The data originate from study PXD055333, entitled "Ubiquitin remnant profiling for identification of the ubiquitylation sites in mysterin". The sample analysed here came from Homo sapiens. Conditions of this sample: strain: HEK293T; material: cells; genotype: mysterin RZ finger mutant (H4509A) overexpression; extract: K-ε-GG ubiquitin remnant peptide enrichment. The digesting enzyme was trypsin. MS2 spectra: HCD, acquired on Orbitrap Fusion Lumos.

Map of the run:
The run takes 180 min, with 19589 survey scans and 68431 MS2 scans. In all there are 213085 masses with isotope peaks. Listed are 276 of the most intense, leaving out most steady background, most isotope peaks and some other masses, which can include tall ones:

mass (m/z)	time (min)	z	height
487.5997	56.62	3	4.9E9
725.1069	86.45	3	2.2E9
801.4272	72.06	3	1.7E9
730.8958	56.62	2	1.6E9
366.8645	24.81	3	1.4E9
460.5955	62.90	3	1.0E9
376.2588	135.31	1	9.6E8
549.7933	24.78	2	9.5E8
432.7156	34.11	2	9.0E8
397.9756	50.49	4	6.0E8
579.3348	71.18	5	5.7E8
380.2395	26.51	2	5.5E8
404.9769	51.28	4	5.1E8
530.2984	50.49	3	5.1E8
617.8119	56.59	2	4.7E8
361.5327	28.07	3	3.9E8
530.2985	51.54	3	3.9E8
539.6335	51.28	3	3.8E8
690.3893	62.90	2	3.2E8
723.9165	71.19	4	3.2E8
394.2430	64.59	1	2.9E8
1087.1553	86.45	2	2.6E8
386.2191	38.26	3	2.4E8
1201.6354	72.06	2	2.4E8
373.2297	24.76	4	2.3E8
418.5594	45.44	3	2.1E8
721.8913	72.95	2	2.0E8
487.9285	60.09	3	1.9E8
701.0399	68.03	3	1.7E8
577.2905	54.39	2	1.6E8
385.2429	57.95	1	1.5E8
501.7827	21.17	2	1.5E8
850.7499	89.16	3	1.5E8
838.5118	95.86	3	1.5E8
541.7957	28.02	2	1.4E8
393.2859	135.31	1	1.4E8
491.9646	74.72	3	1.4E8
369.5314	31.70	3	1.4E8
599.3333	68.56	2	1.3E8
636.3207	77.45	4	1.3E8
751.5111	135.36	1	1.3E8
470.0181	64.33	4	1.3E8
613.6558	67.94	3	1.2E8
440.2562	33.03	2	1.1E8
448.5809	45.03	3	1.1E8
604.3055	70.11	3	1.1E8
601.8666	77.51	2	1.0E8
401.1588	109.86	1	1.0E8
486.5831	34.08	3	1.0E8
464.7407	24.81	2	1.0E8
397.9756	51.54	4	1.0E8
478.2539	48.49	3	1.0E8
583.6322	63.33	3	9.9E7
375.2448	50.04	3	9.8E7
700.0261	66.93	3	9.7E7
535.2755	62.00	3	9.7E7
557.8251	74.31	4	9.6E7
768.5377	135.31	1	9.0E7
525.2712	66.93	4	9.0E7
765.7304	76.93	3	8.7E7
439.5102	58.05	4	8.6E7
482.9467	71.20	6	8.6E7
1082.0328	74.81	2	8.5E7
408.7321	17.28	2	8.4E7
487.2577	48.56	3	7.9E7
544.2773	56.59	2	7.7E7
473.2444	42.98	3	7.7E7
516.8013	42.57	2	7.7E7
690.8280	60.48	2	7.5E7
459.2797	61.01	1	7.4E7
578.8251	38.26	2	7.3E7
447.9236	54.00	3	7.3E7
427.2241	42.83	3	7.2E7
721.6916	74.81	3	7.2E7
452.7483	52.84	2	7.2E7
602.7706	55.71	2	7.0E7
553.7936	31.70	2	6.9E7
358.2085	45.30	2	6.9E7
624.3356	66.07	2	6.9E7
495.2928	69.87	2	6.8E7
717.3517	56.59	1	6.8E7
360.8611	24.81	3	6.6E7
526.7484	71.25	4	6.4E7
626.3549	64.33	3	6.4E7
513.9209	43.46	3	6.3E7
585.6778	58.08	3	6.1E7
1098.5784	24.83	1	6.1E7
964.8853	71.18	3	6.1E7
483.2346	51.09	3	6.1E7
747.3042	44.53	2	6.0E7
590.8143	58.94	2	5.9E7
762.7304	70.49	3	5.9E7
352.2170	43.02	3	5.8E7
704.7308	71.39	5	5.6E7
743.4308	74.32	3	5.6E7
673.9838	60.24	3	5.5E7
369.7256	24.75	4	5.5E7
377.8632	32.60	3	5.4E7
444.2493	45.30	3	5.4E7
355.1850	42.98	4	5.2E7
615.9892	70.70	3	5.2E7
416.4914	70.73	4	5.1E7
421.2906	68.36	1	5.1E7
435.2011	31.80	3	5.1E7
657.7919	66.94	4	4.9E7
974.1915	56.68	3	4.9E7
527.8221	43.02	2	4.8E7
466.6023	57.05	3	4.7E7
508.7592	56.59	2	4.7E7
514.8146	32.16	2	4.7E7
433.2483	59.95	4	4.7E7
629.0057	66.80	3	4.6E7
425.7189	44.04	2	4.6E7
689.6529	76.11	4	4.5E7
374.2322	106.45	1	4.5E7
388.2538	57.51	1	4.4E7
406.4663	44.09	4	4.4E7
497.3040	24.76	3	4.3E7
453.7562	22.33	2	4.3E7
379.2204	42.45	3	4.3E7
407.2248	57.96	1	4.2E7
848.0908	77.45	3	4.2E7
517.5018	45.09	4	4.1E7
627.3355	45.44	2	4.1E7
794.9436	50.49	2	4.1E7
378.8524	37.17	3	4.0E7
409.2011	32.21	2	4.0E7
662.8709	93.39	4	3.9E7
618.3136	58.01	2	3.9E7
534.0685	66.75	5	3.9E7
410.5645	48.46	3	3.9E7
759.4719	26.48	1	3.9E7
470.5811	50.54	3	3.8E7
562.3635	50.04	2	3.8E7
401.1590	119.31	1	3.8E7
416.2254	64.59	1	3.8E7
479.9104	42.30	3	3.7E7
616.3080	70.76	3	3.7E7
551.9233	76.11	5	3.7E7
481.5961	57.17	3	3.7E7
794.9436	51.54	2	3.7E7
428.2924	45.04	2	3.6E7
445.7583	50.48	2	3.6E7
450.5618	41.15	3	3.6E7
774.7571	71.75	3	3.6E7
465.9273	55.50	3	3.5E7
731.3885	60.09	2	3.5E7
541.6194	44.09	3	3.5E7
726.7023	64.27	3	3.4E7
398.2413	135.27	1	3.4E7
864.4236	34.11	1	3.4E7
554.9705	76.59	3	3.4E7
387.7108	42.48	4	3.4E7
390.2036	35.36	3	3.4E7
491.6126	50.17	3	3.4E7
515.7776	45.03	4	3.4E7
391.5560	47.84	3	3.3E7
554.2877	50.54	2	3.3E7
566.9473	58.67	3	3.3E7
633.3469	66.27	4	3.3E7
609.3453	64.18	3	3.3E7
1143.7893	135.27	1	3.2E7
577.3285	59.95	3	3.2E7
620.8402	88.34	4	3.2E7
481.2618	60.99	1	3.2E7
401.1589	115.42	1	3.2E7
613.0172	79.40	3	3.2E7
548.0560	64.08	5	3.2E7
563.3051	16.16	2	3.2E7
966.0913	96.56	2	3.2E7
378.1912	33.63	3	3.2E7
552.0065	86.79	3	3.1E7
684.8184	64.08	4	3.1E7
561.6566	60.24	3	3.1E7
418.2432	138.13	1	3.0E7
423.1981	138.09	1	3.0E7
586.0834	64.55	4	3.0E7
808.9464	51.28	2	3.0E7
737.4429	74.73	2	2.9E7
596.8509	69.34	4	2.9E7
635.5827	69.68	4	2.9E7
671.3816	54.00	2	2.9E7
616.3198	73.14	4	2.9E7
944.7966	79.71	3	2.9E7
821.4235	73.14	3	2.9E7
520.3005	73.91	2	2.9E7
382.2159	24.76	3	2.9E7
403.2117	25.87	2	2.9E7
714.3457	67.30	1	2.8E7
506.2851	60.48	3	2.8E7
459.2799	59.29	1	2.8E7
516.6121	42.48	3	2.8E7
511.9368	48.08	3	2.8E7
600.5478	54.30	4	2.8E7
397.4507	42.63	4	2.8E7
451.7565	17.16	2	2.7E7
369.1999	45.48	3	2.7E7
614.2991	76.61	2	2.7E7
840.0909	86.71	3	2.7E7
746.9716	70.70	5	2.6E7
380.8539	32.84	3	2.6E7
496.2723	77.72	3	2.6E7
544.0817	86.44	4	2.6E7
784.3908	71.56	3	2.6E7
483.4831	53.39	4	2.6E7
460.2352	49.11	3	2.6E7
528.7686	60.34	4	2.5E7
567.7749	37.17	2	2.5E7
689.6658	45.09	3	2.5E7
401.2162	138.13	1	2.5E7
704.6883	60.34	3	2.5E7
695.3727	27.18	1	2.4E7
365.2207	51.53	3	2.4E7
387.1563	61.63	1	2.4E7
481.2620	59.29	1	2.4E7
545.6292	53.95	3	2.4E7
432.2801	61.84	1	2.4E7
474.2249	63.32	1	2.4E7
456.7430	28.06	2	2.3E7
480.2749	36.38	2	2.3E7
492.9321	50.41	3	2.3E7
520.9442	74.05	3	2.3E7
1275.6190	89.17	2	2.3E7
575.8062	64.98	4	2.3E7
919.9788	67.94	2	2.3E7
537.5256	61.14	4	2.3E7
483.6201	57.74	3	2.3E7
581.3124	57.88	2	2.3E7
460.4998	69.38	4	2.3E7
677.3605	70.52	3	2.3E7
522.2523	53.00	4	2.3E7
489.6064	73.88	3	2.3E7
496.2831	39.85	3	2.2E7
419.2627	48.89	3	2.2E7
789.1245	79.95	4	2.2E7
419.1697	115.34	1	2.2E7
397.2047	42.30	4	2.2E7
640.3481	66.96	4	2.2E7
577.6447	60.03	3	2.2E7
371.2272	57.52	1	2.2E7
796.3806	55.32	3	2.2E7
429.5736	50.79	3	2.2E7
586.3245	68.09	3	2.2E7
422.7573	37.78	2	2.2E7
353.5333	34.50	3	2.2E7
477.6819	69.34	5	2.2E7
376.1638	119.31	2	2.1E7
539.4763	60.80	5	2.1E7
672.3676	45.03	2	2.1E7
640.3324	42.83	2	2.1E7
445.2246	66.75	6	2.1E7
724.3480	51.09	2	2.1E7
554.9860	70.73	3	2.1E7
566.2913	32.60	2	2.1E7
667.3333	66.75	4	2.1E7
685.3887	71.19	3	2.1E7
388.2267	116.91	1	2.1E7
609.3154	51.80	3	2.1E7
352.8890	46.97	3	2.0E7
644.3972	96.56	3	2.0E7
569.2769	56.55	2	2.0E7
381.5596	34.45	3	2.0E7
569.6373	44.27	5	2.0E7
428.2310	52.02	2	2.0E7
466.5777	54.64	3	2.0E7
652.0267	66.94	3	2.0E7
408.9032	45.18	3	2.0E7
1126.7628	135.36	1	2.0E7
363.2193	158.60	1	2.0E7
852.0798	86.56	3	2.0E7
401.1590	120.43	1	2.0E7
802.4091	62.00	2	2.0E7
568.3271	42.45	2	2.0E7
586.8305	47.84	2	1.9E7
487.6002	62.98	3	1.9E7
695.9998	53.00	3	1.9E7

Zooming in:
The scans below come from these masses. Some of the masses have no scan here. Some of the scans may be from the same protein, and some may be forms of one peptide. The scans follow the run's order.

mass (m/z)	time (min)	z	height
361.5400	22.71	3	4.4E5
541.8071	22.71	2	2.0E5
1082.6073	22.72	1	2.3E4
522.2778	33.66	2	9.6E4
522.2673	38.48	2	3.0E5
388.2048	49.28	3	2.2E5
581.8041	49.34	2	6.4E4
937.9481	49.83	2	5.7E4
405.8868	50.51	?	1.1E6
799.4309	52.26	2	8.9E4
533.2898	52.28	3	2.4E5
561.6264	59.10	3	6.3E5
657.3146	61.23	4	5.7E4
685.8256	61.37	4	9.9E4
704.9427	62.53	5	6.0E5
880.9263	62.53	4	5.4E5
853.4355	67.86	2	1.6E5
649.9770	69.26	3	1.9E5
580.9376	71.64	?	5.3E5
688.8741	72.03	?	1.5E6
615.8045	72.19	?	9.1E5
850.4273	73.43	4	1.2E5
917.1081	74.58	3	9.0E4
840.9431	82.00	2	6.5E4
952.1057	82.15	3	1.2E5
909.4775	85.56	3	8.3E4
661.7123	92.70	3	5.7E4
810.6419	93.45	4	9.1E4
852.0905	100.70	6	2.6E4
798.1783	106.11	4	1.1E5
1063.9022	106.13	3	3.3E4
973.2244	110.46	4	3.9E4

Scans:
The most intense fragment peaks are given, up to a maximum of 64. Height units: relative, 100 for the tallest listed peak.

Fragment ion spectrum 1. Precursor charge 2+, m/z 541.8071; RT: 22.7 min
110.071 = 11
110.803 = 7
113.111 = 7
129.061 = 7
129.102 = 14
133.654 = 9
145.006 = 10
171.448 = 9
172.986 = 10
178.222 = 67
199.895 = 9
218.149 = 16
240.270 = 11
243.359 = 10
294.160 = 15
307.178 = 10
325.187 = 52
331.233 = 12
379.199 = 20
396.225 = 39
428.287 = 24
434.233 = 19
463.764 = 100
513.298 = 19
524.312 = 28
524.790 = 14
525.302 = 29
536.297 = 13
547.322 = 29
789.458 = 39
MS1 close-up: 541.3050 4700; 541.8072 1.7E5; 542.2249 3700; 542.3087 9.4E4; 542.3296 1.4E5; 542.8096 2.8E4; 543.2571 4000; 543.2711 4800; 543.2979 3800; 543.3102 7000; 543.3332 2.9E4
ID: GVHK(+114.04)IASTR
Probability: 99%
Protein: Nuclear pore complex protein Nup160 (NUP160, Q12769)
Fragment matches: 463.764 = y7²⁺, 325.187 = b5²⁺, 789.458 = y6, 547.322 = y5, 434.233 = y4, 513.298 = y8²⁺, 294.160 = b3, 129.102 = a2, 536.297 = b4, 110.071 = imm. H

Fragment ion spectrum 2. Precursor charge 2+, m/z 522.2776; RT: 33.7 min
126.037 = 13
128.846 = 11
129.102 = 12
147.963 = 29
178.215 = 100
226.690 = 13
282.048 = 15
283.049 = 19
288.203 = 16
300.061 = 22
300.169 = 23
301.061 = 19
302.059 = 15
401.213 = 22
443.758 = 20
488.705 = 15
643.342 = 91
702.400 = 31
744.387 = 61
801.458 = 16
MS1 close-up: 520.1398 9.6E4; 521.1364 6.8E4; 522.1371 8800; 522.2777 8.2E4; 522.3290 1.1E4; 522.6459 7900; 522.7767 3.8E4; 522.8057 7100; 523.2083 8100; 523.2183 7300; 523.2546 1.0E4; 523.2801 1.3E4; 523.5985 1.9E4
ID: GK(+114.04)TPEEIR
Probability: 90%
Protein: S-phase kinase-associated protein 1 (SKP1, P63208)
Fragment matches: 643.342 = y5, 744.387 = y6, 300.169 = b2, 401.213 = b3, 288.203 = y2

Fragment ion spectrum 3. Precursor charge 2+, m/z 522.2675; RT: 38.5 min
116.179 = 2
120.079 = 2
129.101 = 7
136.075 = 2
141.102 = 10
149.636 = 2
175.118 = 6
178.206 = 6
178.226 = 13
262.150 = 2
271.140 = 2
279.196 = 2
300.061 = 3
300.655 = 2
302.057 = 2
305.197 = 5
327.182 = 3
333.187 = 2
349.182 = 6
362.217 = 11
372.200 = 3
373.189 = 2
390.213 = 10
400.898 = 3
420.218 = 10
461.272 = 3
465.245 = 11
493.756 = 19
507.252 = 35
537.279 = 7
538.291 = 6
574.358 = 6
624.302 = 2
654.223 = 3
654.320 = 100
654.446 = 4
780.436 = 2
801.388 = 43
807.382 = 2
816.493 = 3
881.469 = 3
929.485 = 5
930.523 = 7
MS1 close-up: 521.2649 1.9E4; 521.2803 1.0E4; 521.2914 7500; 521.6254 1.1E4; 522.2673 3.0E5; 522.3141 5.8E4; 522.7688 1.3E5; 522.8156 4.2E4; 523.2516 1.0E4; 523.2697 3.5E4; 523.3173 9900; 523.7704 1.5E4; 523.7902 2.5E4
ID: K(+114.04)FFSASSR
Probability: 99%
Protein: Rab5 GDP/GTP exchange factor (RABGEF1, Q9UJ41)
Fragment matches: 654.320 = y6, 801.388 = y7, 507.252 = y5, 362.217 = a2, 390.213 = b2, 420.218 = y4, 537.279 = b3, 349.182 = y3, 175.118 = y1, 372.200 = b2-H2O, 373.189 = b2-NH3, 262.150 = y2, 120.079 = imm. F

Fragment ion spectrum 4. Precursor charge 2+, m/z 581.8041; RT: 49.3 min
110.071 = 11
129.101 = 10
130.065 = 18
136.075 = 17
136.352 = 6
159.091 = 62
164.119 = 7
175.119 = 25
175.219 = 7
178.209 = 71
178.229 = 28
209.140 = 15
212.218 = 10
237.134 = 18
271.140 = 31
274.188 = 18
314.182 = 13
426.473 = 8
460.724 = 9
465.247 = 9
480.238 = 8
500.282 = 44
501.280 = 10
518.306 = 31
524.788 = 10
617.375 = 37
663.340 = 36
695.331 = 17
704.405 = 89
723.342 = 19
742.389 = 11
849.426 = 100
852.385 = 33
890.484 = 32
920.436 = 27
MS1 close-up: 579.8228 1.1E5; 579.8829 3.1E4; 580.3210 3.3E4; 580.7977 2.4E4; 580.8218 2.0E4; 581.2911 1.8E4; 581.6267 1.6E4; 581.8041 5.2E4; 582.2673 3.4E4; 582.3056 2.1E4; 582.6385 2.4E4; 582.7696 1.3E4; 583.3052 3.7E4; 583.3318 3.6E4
ID: AK(+114.04)WYPEVR
Probability: 99%
Protein: Ras-related C3 botulinum toxin substrate 1 (RAC1, P63000) (or a close relative)
Fragment matches: 849.426 = y6, 159.091 = imm. W, 500.282 = y4, 663.340 = y5, 175.119 = y1, 274.188 = y2, 136.075 = imm. Y, 314.182 = b2

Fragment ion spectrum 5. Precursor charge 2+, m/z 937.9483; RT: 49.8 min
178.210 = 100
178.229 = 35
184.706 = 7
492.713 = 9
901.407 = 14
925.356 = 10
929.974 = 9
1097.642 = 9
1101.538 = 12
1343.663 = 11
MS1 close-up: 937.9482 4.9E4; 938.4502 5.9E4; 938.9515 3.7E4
ID: TGSSAQK(+114.04)SLSEYNNFK
Probability: 60%
Protein: DNA-directed RNA polymerase II subunit RPB1 (POLR2A, P24928), if the peptide is right
Fragment matches: 901.407 = y7, 1101.538 = y9, 1343.663 = y10

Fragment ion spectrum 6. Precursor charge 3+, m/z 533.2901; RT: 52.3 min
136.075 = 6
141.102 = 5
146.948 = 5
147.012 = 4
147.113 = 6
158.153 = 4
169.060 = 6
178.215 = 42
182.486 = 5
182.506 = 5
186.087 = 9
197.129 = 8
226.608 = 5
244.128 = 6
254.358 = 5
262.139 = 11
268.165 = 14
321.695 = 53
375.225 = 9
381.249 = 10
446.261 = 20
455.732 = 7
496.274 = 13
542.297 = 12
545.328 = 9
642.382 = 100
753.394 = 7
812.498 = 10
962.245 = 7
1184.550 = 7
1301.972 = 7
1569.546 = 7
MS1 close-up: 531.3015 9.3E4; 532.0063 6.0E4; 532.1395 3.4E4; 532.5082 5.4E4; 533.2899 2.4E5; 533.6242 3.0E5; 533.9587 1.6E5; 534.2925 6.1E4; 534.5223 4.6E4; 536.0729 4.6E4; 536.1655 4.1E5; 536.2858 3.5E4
ID: ANQTK(+114.04)EGLPVALDK
Probability: 99%
Protein: RNA transcription, translation and transport factor protein (RTRAF, Q9Y224)
Fragment matches: 642.382 = y6, 321.695 = y6²⁺, 446.261 = y4, 268.165 = internal GLP, 496.274 = internal PVALD, 542.297 = internal K(+114.04)EGL, 262.139 = y2, 812.498 = y8, 381.249 = internal LPVA, 186.087 = b2, 545.328 = y5, 375.225 = y3, 197.129 = internal PV, 147.113 = y1, 169.060 = b2-NH3, 244.128 = y2-H2O

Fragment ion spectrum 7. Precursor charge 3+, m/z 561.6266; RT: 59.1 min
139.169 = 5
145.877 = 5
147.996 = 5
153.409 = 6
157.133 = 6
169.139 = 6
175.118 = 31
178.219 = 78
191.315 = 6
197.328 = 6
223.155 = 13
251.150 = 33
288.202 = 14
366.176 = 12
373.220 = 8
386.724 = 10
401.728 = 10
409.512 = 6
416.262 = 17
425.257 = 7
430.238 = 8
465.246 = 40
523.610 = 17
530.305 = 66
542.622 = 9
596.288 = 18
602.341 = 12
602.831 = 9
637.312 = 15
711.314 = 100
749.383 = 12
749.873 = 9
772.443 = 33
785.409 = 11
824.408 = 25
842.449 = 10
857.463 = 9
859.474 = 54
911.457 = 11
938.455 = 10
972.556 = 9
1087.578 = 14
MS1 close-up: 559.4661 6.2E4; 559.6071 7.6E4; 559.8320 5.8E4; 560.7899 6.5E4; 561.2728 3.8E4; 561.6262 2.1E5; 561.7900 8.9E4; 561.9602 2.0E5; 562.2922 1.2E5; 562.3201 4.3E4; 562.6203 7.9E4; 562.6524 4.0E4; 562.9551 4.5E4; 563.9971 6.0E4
ID: HLDVMDLSK(+114.04)NQIR
Probability: 99%
Protein: Leucine-rich repeat-containing protein 57 (LRRC57, Q8N9N7)
Fragment matches: 711.314 = b6, 530.305 = y4, 859.474 = y6, 465.246 = b4, 251.150 = b2, 772.443 = y5, 175.118 = y1, 824.408 = b7, 596.288 = b5, 416.262 = y3, 288.202 = y2, 1087.578 = y8, 223.155 = a2, 366.176 = b3, 386.724 = y5²⁺, 842.449 = y6-NH3, 972.556 = y7, 430.238 = y6²⁺

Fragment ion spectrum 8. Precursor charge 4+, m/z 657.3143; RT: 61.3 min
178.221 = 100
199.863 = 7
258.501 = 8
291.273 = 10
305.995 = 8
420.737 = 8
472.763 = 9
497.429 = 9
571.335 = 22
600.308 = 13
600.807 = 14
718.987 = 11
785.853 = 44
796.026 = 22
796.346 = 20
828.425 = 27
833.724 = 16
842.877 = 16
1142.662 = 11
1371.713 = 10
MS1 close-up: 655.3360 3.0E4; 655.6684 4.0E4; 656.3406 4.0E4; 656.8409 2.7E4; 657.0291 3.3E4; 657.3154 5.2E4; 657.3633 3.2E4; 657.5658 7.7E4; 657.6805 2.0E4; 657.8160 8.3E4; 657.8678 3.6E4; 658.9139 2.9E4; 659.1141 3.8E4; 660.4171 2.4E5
ID: KLTALDYHNPAGFNC(+57.02)KDETEFR
Probability: 60%
Protein: RNA transcription, translation and transport factor protein (RTRAF, Q9Y224), if the peptide is right
Fragment matches: 785.853 = y13²⁺, 796.346 = y6, 842.877 = y14²⁺

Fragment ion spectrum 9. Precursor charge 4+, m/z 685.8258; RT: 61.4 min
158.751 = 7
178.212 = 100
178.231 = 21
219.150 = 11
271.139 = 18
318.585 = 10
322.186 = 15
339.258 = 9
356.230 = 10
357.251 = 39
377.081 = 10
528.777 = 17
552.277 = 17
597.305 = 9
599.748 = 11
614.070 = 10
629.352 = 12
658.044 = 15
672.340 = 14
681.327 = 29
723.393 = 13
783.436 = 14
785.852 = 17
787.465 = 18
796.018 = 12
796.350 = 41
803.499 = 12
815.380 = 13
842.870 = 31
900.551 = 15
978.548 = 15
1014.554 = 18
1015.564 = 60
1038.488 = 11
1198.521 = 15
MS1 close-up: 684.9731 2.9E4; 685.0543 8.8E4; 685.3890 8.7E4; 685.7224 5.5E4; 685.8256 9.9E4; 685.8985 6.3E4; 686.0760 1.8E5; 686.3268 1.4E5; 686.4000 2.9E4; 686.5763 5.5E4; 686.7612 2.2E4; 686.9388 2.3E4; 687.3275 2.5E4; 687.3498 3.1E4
ID: K(+114.04)LTALDYHNPAGFNC(+57.02)KDETEFR
Probability: 75%
Close rivals: KLTALDYHNPAGFNC(+57.02)K(+114.04)DETEFR - 15%
Protein: RNA transcription, translation and transport factor protein (RTRAF, Q9Y224)
Fragment matches for the first candidate: 796.350 = y6, 842.870 = y14²⁺, 681.327 = y5, 552.277 = y4, 528.777 = b8²⁺, 785.852 = y13²⁺, 322.186 = y2, 1198.521 = y9, 356.230 = b2

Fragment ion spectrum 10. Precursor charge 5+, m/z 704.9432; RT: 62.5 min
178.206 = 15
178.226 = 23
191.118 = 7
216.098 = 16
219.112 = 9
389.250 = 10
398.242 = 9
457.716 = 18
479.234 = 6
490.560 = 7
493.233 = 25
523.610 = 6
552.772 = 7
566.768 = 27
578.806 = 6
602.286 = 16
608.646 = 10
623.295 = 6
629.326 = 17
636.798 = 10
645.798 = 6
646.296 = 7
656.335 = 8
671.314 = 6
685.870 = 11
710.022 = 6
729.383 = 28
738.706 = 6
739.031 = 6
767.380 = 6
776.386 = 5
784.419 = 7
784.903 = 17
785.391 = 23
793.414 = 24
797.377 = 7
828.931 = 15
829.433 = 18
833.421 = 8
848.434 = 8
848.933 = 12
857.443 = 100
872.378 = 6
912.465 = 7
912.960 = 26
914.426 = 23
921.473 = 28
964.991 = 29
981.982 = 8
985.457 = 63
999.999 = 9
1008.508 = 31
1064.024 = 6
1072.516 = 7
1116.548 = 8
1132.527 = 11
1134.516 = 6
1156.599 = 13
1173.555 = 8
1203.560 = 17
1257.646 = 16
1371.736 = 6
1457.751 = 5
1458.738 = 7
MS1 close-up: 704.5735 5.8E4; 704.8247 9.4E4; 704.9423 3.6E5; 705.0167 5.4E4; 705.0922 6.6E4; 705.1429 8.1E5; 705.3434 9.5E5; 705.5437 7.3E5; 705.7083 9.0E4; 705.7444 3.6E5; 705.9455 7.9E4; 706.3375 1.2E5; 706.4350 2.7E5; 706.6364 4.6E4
ID: LQREEEEAFASSQSSQGAQSLTFSKFEEKK(+114.04)
Probability: 98%
Protein: Rab5 GDP/GTP exchange factor (RABGEF1, Q9UJ41)
Fragment matches: 857.443 = y14²⁺, 985.457 = b8, 1008.508 = y17²⁺, 964.991 = y16²⁺, 921.473 = y15²⁺, 729.383 = y11²⁺, 566.768 = b9²⁺, 912.960 = y15-NH3²⁺, 493.233 = b8²⁺, 793.414 = y12²⁺, 914.426 = b7, 457.716 = b7²⁺, 829.433 = y13²⁺ 13C, 784.903 = y12-NH3²⁺, 629.326 = y9²⁺, 1203.560 = b10, 1257.646 = y9, 602.286 = b10²⁺, 216.098 = internal SQ, 828.931 = y13²⁺, 1156.599 = y8, 848.933 = y14-NH3²⁺, 685.870 = y10²⁺, 1132.527 = b9, 389.250 = y2, 636.798 = b11-H2O²⁺, 999.999 = y17-NH3²⁺, 219.112 = internal AF, 848.434 = y14-H2O²⁺, 656.335 = b5, 191.118 = b3-NH3²⁺, 646.296 = b11²⁺ 13C, 912.465 = y15-H2O²⁺, 784.419 = y12-H2O²⁺, 1064.024 = y18-NH3²⁺, 645.798 = b11²⁺, 578.806 = y8²⁺, 776.386 = y5-H2O, 1457.751 = y11

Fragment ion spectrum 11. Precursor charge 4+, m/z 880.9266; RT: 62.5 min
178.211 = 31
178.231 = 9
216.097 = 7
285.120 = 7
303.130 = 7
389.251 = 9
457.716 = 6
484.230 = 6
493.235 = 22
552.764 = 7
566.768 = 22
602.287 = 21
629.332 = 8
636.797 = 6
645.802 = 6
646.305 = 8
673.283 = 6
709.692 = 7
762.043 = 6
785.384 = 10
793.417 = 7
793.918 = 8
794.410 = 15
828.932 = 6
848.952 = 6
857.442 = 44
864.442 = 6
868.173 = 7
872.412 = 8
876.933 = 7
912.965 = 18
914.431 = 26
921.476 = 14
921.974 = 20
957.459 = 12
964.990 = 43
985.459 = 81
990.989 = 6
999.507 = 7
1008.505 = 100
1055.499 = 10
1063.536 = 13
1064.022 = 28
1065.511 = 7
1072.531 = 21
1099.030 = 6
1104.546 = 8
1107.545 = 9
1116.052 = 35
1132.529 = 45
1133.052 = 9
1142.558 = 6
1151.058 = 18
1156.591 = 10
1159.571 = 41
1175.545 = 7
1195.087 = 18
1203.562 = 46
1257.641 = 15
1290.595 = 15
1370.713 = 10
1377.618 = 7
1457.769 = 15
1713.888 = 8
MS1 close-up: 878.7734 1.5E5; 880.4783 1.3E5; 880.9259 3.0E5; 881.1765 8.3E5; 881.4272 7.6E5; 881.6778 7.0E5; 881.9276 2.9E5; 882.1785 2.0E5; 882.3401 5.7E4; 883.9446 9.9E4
The same neutral mass as scan 10, at another charge and at about the same time. A modification may sit on another residue here, which would move the fragments between the two sites. Shared peaks include scan 10's y9²⁺, y11, y12²⁺, y13²⁺, y14²⁺, y15²⁺, y16²⁺ and y17²⁺.
ID: LQREEEEAFASSQSSQGAQSLTFSKFEEK(+114.04)K
Probability: 70%
Close rivals: LQREEEEAFASSQSSQGAQSLTFSKFEEKK(+114.04) - 30%
Protein: Rab5 GDP/GTP exchange factor (RABGEF1, Q9UJ41)
Fragment matches for the first candidate: 1008.505 = y17²⁺, 985.459 = b8, 1203.562 = b10, 1132.529 = b9, 857.442 = y14²⁺, 964.990 = y16²⁺, 1159.571 = y20²⁺, 1116.052 = y19²⁺, 1064.022 = y18-NH3²⁺, 914.431 = b7, 566.768 = b9²⁺, 493.235 = b8²⁺, 1072.531 = y18²⁺, 602.287 = b10²⁺, 921.974 = y15²⁺ 13C, 1195.087 = y21²⁺, 912.965 = y15-NH3²⁺, 1151.058 = y20-NH3²⁺, 794.410 = y5, 1290.595 = b11, 1257.641 = y9, 1457.769 = y11, 921.476 = y15²⁺, 1063.536 = y18-H2O²⁺, 957.459 = a8, 785.384 = b6, 1156.591 = y8, 1107.545 = y19-NH3²⁺, 389.251 = y2, 1713.888 = y14, 793.918 = y12²⁺ 13C, 646.305 = b11²⁺ 13C, 629.332 = y9²⁺, 285.120 = internal SSQ-H2O, 216.097 = internal SQ, 303.130 = internal SSQ, 793.417 = y12²⁺, 1377.618 = b12, 999.507 = y17-H2O²⁺, 828.932 = y13²⁺, 457.716 = b7²⁺, 645.802 = b11²⁺, 636.797 = b11-H2O²⁺, 484.230 = b8-H2O²⁺

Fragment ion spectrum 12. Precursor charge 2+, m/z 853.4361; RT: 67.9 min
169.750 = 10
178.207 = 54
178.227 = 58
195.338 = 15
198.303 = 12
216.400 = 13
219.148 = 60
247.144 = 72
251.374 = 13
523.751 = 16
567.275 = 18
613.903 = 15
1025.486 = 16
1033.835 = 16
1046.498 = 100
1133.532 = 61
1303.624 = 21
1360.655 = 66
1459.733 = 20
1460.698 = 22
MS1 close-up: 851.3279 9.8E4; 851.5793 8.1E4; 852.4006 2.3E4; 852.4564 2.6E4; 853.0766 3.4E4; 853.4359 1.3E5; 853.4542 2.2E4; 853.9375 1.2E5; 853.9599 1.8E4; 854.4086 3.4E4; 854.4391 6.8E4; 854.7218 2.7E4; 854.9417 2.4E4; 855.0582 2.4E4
ID: VFVGGLSPDTSEEQIK
Probability: 90%
Protein: Heterogeneous nuclear ribonucleoprotein D-like (HNRNPDL, O14979)
Fragment matches: 1046.498 = y9, 247.144 = b2, 1360.655 = y13, 1133.532 = y10, 219.148 = a2, 1303.624 = y12, 1459.733 = y14, 567.275 = y10²⁺, 523.751 = y9²⁺

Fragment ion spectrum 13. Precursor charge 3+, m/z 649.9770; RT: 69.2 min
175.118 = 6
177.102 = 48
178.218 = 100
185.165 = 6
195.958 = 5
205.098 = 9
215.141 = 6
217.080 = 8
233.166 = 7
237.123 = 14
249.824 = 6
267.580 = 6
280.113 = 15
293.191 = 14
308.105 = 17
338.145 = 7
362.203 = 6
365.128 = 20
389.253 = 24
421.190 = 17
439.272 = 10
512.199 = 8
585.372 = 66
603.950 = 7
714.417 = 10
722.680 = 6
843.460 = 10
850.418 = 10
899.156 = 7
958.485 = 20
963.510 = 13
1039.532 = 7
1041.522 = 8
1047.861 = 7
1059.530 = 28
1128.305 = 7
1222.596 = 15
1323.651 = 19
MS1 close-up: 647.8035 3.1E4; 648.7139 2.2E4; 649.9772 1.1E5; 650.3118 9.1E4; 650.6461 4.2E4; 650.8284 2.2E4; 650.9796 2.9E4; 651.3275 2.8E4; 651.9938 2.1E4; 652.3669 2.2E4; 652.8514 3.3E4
ID: GFC(+57.02)FITYTDEEPVK(+114.04)K
Probability: 98%
Protein: Heterogeneous nuclear ribonucleoprotein D-like (HNRNPDL, O14979)
Fragment matches: 585.372 = y4, 177.102 = a2, 1059.530 = y8, 389.253 = y2, 958.485 = y7, 365.128 = b3, 1323.651 = y10, 421.190 = internal C(+57.02)FI, 308.105 = internal FC(+57.02), 280.113 = internal FC(+57.02)-CO, 1222.596 = y9, 293.191 = y4²⁺, 843.460 = y6, 714.417 = y5, 205.098 = b2, 1041.522 = y8-H2O, 512.199 = b4, 215.141 = internal IT

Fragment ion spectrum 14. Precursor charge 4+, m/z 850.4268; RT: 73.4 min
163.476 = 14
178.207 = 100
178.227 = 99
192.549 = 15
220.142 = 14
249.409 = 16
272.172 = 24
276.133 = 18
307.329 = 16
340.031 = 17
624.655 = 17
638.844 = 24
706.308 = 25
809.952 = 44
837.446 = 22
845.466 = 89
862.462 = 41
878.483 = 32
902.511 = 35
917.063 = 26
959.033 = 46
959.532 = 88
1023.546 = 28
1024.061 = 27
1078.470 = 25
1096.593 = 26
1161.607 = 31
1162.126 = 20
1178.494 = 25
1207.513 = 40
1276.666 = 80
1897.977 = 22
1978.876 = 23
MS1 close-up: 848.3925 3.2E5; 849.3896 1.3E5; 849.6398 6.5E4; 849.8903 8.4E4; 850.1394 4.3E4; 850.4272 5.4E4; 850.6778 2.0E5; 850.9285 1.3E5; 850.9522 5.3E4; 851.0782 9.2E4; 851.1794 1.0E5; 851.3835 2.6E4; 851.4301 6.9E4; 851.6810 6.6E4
ID: YGEDGLAGESVEFQNLATLKPSNK(+114.04)AFEK(+114.04)K
Probability: 15%
Close rivals: YGEDGLAGESVEFQNLATLKPSNKAFEK(+114.04)K(+114.04) - 10%; YGEDGLAGESVEFQNLATLKPSNK(+114.04)AFEKK(+114.04) - 10%
Protein: DNA-directed RNA polymerase II subunit RPB1 (POLR2A, P24928), if the peptide is right
Fragment matches for the first candidate: 845.466 = y13²⁺, 959.532 = y15²⁺ 13C, 1276.666 = y9, 959.033 = y15²⁺, 809.952 = y12²⁺, 1207.513 = b12, 1161.607 = y8-H2O, 1096.593 = y17²⁺, 1078.470 = b11, 706.308 = b7, 638.844 = y9²⁺

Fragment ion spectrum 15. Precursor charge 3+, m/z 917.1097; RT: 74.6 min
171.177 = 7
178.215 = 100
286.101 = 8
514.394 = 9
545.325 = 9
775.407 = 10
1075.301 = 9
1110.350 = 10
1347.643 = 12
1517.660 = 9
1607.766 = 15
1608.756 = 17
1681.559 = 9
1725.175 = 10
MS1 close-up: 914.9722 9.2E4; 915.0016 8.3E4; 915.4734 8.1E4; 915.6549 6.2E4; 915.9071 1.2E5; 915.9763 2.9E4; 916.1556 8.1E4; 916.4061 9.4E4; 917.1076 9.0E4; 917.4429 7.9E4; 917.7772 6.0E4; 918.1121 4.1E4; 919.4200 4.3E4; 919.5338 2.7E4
ID: VYGAAIQFYEPYSEENLTEK(+114.04)QR
Probability: 60%
Protein: C-myc promoter-binding protein (DENND4A, Q7Z401), if the peptide is right
Fragment matches: 1608.756 = y12 13C, 1607.766 = y12, 1347.643 = y10, 775.407 = y5, 545.325 = y3

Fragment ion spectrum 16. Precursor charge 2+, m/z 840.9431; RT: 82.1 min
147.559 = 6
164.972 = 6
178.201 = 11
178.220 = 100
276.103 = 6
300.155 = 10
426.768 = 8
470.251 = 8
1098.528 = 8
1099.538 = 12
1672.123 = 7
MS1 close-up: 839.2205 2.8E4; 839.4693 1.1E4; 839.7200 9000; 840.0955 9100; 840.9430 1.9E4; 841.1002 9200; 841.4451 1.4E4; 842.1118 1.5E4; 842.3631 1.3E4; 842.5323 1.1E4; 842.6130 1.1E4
ID: IADLGLASFK(+114.04)MWSK
Probability: 55%
Protein: Receptor-interacting serine/threonine-protein kinase 1 (RIPK1, Q13546), if the peptide is right
Fragment matches: 300.155 = b3, 1098.528 = y8

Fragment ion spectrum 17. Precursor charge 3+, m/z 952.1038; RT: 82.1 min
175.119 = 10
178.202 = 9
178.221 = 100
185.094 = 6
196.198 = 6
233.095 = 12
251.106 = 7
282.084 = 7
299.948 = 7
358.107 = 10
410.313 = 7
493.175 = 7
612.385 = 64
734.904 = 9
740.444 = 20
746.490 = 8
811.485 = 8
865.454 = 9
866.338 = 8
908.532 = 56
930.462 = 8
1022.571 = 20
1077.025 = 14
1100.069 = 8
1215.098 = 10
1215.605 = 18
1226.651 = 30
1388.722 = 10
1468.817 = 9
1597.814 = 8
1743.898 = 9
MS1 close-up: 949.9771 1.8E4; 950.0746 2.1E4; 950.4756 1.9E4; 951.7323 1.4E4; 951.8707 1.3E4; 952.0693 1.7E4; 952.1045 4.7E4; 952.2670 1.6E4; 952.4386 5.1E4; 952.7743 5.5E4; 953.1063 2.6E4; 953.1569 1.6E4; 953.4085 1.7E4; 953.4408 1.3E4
ID: EMDYETEVEMEK(+114.04)GFNPAQPLNIR
Probability: 90%
Protein: Nuclear pore complex protein Nup160 (NUP160, Q12769)
Fragment matches: 612.385 = y5, 908.532 = y8, 1226.651 = y11, 740.444 = y6, 1022.571 = y9, 233.095 = a2, 358.107 = b3-H2O, 175.119 = y1, 1468.817 = y12, 734.904 = y12²⁺, 811.485 = y7, 1597.814 = y13

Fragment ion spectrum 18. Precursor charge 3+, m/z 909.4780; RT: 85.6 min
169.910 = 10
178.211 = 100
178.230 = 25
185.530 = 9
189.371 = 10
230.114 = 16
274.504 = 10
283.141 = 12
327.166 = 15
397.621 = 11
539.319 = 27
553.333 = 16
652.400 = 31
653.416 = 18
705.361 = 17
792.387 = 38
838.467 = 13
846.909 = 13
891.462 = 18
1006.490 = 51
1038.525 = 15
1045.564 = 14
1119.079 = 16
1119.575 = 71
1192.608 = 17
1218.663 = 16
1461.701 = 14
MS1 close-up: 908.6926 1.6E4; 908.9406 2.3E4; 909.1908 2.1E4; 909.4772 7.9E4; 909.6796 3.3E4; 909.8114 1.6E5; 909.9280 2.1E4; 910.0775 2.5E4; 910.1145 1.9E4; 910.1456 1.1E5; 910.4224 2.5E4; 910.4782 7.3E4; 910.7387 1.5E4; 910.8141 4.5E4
ID: VPTQIIWGK(+114.04)QDQVLDVSGADMLAK
Probability: 90%
Protein: Monoacylglycerol lipase ABHD6 (ABHD6, Q9BV23)
Fragment matches: 1119.575 = y11, 1006.490 = y10, 792.387 = y8, 652.400 = b6, 539.319 = b5, 891.462 = y9, 705.361 = y7, 1218.663 = y12, 553.333 = internal PTQII, 230.114 = internal TQ, 327.166 = internal PTQ, 1461.701 = y14, 838.467 = b7

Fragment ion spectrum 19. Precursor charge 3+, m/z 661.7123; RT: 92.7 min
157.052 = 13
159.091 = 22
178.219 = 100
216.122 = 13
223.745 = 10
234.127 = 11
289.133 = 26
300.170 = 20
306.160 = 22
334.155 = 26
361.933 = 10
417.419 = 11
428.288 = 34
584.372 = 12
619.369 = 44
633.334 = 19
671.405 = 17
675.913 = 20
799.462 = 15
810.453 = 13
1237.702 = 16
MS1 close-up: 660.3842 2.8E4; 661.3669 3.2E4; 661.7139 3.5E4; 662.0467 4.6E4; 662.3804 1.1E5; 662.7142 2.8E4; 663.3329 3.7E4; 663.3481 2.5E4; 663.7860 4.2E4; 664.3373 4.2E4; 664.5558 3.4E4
ID: WFWLLPVK(+114.04)QSGVPLAK
Probability: 90%
Protein: HEAT repeat-containing protein 1 (HEATR1, Q9H583)
Fragment matches: 619.369 = y11²⁺, 428.288 = y4, 334.155 = b2, 159.091 = imm. W, 306.160 = a2, 675.913 = y12²⁺, 300.170 = internal WL, 671.405 = y7, 1237.702 = y11, 799.462 = y8, 584.372 = y6

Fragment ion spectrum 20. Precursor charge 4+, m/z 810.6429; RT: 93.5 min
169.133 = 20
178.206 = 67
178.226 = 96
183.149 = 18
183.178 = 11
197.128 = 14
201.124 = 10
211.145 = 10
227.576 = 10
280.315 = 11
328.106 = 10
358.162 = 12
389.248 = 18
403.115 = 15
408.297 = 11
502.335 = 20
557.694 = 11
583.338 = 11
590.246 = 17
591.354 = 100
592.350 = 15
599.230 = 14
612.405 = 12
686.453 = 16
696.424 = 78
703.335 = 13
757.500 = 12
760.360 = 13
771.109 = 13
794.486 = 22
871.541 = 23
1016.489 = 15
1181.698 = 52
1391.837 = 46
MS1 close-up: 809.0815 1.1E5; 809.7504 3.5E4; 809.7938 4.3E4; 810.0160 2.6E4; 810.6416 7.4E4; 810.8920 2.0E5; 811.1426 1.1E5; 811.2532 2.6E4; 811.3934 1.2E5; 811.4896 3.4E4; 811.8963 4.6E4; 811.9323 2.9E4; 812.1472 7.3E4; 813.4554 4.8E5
ID: TMLEDLGMDDEGDDDPVPLPNVNAAILK(+114.04)K
Probability: 90%
Protein: S-phase kinase-associated protein 1 (SKP1, P63208)
Fragment matches: 591.354 = y10²⁺, 696.424 = y12²⁺, 1181.698 = y10, 1391.837 = y12, 871.541 = y7, 794.486 = y14²⁺, 502.335 = y3, 169.133 = internal PV-CO, 389.248 = y2, 183.149 = internal PL-CO, 590.246 = b5, 686.453 = y5, 197.128 = internal PV, 760.360 = b7, 703.335 = b6, 757.500 = y6, 358.162 = internal LED, 211.145 = internal PL

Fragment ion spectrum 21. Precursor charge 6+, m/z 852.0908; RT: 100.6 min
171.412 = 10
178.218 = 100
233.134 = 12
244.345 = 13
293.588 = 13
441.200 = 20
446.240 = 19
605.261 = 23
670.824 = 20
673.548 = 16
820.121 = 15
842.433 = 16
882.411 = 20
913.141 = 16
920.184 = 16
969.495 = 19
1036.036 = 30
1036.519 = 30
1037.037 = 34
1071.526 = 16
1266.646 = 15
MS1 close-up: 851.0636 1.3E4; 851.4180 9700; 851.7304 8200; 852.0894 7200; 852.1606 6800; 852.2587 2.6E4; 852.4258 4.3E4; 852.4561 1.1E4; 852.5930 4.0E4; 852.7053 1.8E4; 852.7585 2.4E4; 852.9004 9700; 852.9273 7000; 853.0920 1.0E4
ID: unidentified

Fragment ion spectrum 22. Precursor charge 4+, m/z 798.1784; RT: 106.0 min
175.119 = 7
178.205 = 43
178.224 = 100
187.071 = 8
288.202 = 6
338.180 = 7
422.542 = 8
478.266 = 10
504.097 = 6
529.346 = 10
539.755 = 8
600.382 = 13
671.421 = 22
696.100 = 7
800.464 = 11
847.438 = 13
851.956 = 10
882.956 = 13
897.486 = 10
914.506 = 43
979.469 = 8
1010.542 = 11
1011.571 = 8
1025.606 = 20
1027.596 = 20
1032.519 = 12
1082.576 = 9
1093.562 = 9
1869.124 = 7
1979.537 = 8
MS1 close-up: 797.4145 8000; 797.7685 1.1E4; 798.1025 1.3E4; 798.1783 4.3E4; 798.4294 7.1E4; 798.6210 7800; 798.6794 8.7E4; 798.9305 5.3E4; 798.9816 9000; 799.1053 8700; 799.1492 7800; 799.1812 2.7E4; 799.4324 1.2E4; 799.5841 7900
ID: EGLPVALDK(+114.04)HILGFDTGDAVLNEAAQILR
Probability: 90%
Protein: RNA transcription, translation and transport factor protein (RTRAF, Q9Y224)
Fragment matches: 914.506 = y8, 671.421 = y6, 1027.596 = y9, 600.382 = y5, 1032.519 = b19²⁺, 800.464 = y7, 478.266 = b5-H2O, 529.346 = y4, 897.486 = y8-NH3, 851.956 = b15-NH3²⁺, 187.071 = b2, 175.119 = y1, 288.202 = y2

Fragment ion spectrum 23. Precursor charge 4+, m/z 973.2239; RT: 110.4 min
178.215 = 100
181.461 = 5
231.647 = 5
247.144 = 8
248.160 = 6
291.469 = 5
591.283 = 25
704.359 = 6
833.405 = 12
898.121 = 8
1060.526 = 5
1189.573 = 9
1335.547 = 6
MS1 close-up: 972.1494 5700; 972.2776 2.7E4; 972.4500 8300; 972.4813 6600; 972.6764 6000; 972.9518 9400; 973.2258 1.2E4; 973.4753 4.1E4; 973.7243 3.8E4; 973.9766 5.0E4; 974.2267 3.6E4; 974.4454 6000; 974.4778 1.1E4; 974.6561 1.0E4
ID: VFVGGLSPDTSEEQIKEYFGAFGEIENIELPMDTK
Probability: 60%
Protein: Heterogeneous nuclear ribonucleoprotein D-like (HNRNPDL, O14979), if the peptide is right
Fragment matches: 591.283 = y5, 833.405 = y7, 1189.573 = b12, 247.144 = b2, 248.160 = y2, 704.359 = y6, 1060.526 = b11

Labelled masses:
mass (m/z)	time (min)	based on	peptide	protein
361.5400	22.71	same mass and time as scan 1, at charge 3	GVHK(+114.04)IASTR	NUP160
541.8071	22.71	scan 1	GVHK(+114.04)IASTR	NUP160
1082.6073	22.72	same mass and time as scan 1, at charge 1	GVHK(+114.04)IASTR	NUP160
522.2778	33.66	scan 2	GK(+114.04)TPEEIR	SKP1
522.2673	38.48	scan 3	K(+114.04)FFSASSR	RABGEF1
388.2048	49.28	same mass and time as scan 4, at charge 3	AK(+114.04)WYPEVR	RAC1 (or a close relative)
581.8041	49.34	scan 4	AK(+114.04)WYPEVR	RAC1 (or a close relative)
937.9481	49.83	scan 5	TGSSAQK(+114.04)SLSEYNNFK (uncertain)	POLR2A, if the peptide is right
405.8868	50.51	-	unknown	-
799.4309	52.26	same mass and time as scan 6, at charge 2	ANQTK(+114.04)EGLPVALDK	RTRAF
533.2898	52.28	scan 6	ANQTK(+114.04)EGLPVALDK	RTRAF
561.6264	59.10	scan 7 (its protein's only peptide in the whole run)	HLDVMDLSK(+114.04)NQIR	LRRC57 (rests on one peptide)
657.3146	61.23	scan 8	KLTALDYHNPAGFNC(+57.02)KDETEFR (uncertain)	RTRAF, if the peptide is right
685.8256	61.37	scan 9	K(+114.04)LTALDYHNPAGFNC(+57.02)KDETEFR (site uncertain)	RTRAF
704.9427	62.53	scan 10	LQREEEEAFASSQSSQGAQSLTFSKFEEKK(+114.04)	RABGEF1
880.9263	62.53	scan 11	LQREEEEAFASSQSSQGAQSLTFSKFEEK(+114.04)K (site uncertain)	RABGEF1
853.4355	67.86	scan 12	VFVGGLSPDTSEEQIK	HNRNPDL
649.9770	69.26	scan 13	GFC(+57.02)FITYTDEEPVK(+114.04)K	HNRNPDL
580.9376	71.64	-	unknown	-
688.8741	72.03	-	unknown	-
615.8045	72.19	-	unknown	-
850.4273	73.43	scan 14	YGEDGLAGESVEFQNLATLKPSNK(+114.04)AFEK(+114.04)K (only a guess)	POLR2A, if the peptide is right
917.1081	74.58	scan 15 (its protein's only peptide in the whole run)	VYGAAIQFYEPYSEENLTEK(+114.04)QR (uncertain)	DENND4A, if the peptide is right (rests on one peptide)
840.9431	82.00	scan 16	IADLGLASFK(+114.04)MWSK (uncertain)	RIPK1, if the peptide is right
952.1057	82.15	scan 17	EMDYETEVEMEK(+114.04)GFNPAQPLNIR	NUP160
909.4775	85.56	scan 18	VPTQIIWGK(+114.04)QDQVLDVSGADMLAK	ABHD6
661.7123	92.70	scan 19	WFWLLPVK(+114.04)QSGVPLAK	HEATR1
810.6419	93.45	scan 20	TMLEDLGMDDEGDDDPVPLPNVNAAILK(+114.04)K	SKP1
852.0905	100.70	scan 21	unknown	-
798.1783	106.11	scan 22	EGLPVALDK(+114.04)HILGFDTGDAVLNEAAQILR	RTRAF
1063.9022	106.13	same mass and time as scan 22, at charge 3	EGLPVALDK(+114.04)HILGFDTGDAVLNEAAQILR	RTRAF
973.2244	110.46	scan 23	VFVGGLSPDTSEEQIKEYFGAFGEIENIELPMDTK (uncertain)	HNRNPDL, if the peptide is right

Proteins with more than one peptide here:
- Scans 1 and 17: 2 peptides of Nuclear pore complex protein Nup160 (NUP160, Q12769). These scans cover residues 678-700 and 719-727 of its 1436 residues.
- Scans 2 and 20: 2 peptides of S-phase kinase-associated protein 1 (SKP1, P63208). These scans cover residues 29-57 and 129-136 of its 163 residues.
- Scans 3, 10 and 11: 2 peptides of Rab5 GDP/GTP exchange factor (RABGEF1, Q9UJ41). These scans cover residues 61-90 and 103-110 of its 491 residues.
- Scans 6, 9 and 22: 3 peptides of RNA transcription, translation and transport factor protein (RTRAF, Q9Y224). These scans cover residues 5-26 and 172-205 of its 244 residues. Scan 8 may belong here too.
- Scans 12 and 13: 2 peptides of Heterogeneous nuclear ribonucleoprotein D-like (HNRNPDL, O14979). These scans cover residues 235-250 and 275-289 of its 420 residues. Scan 23 may belong here too.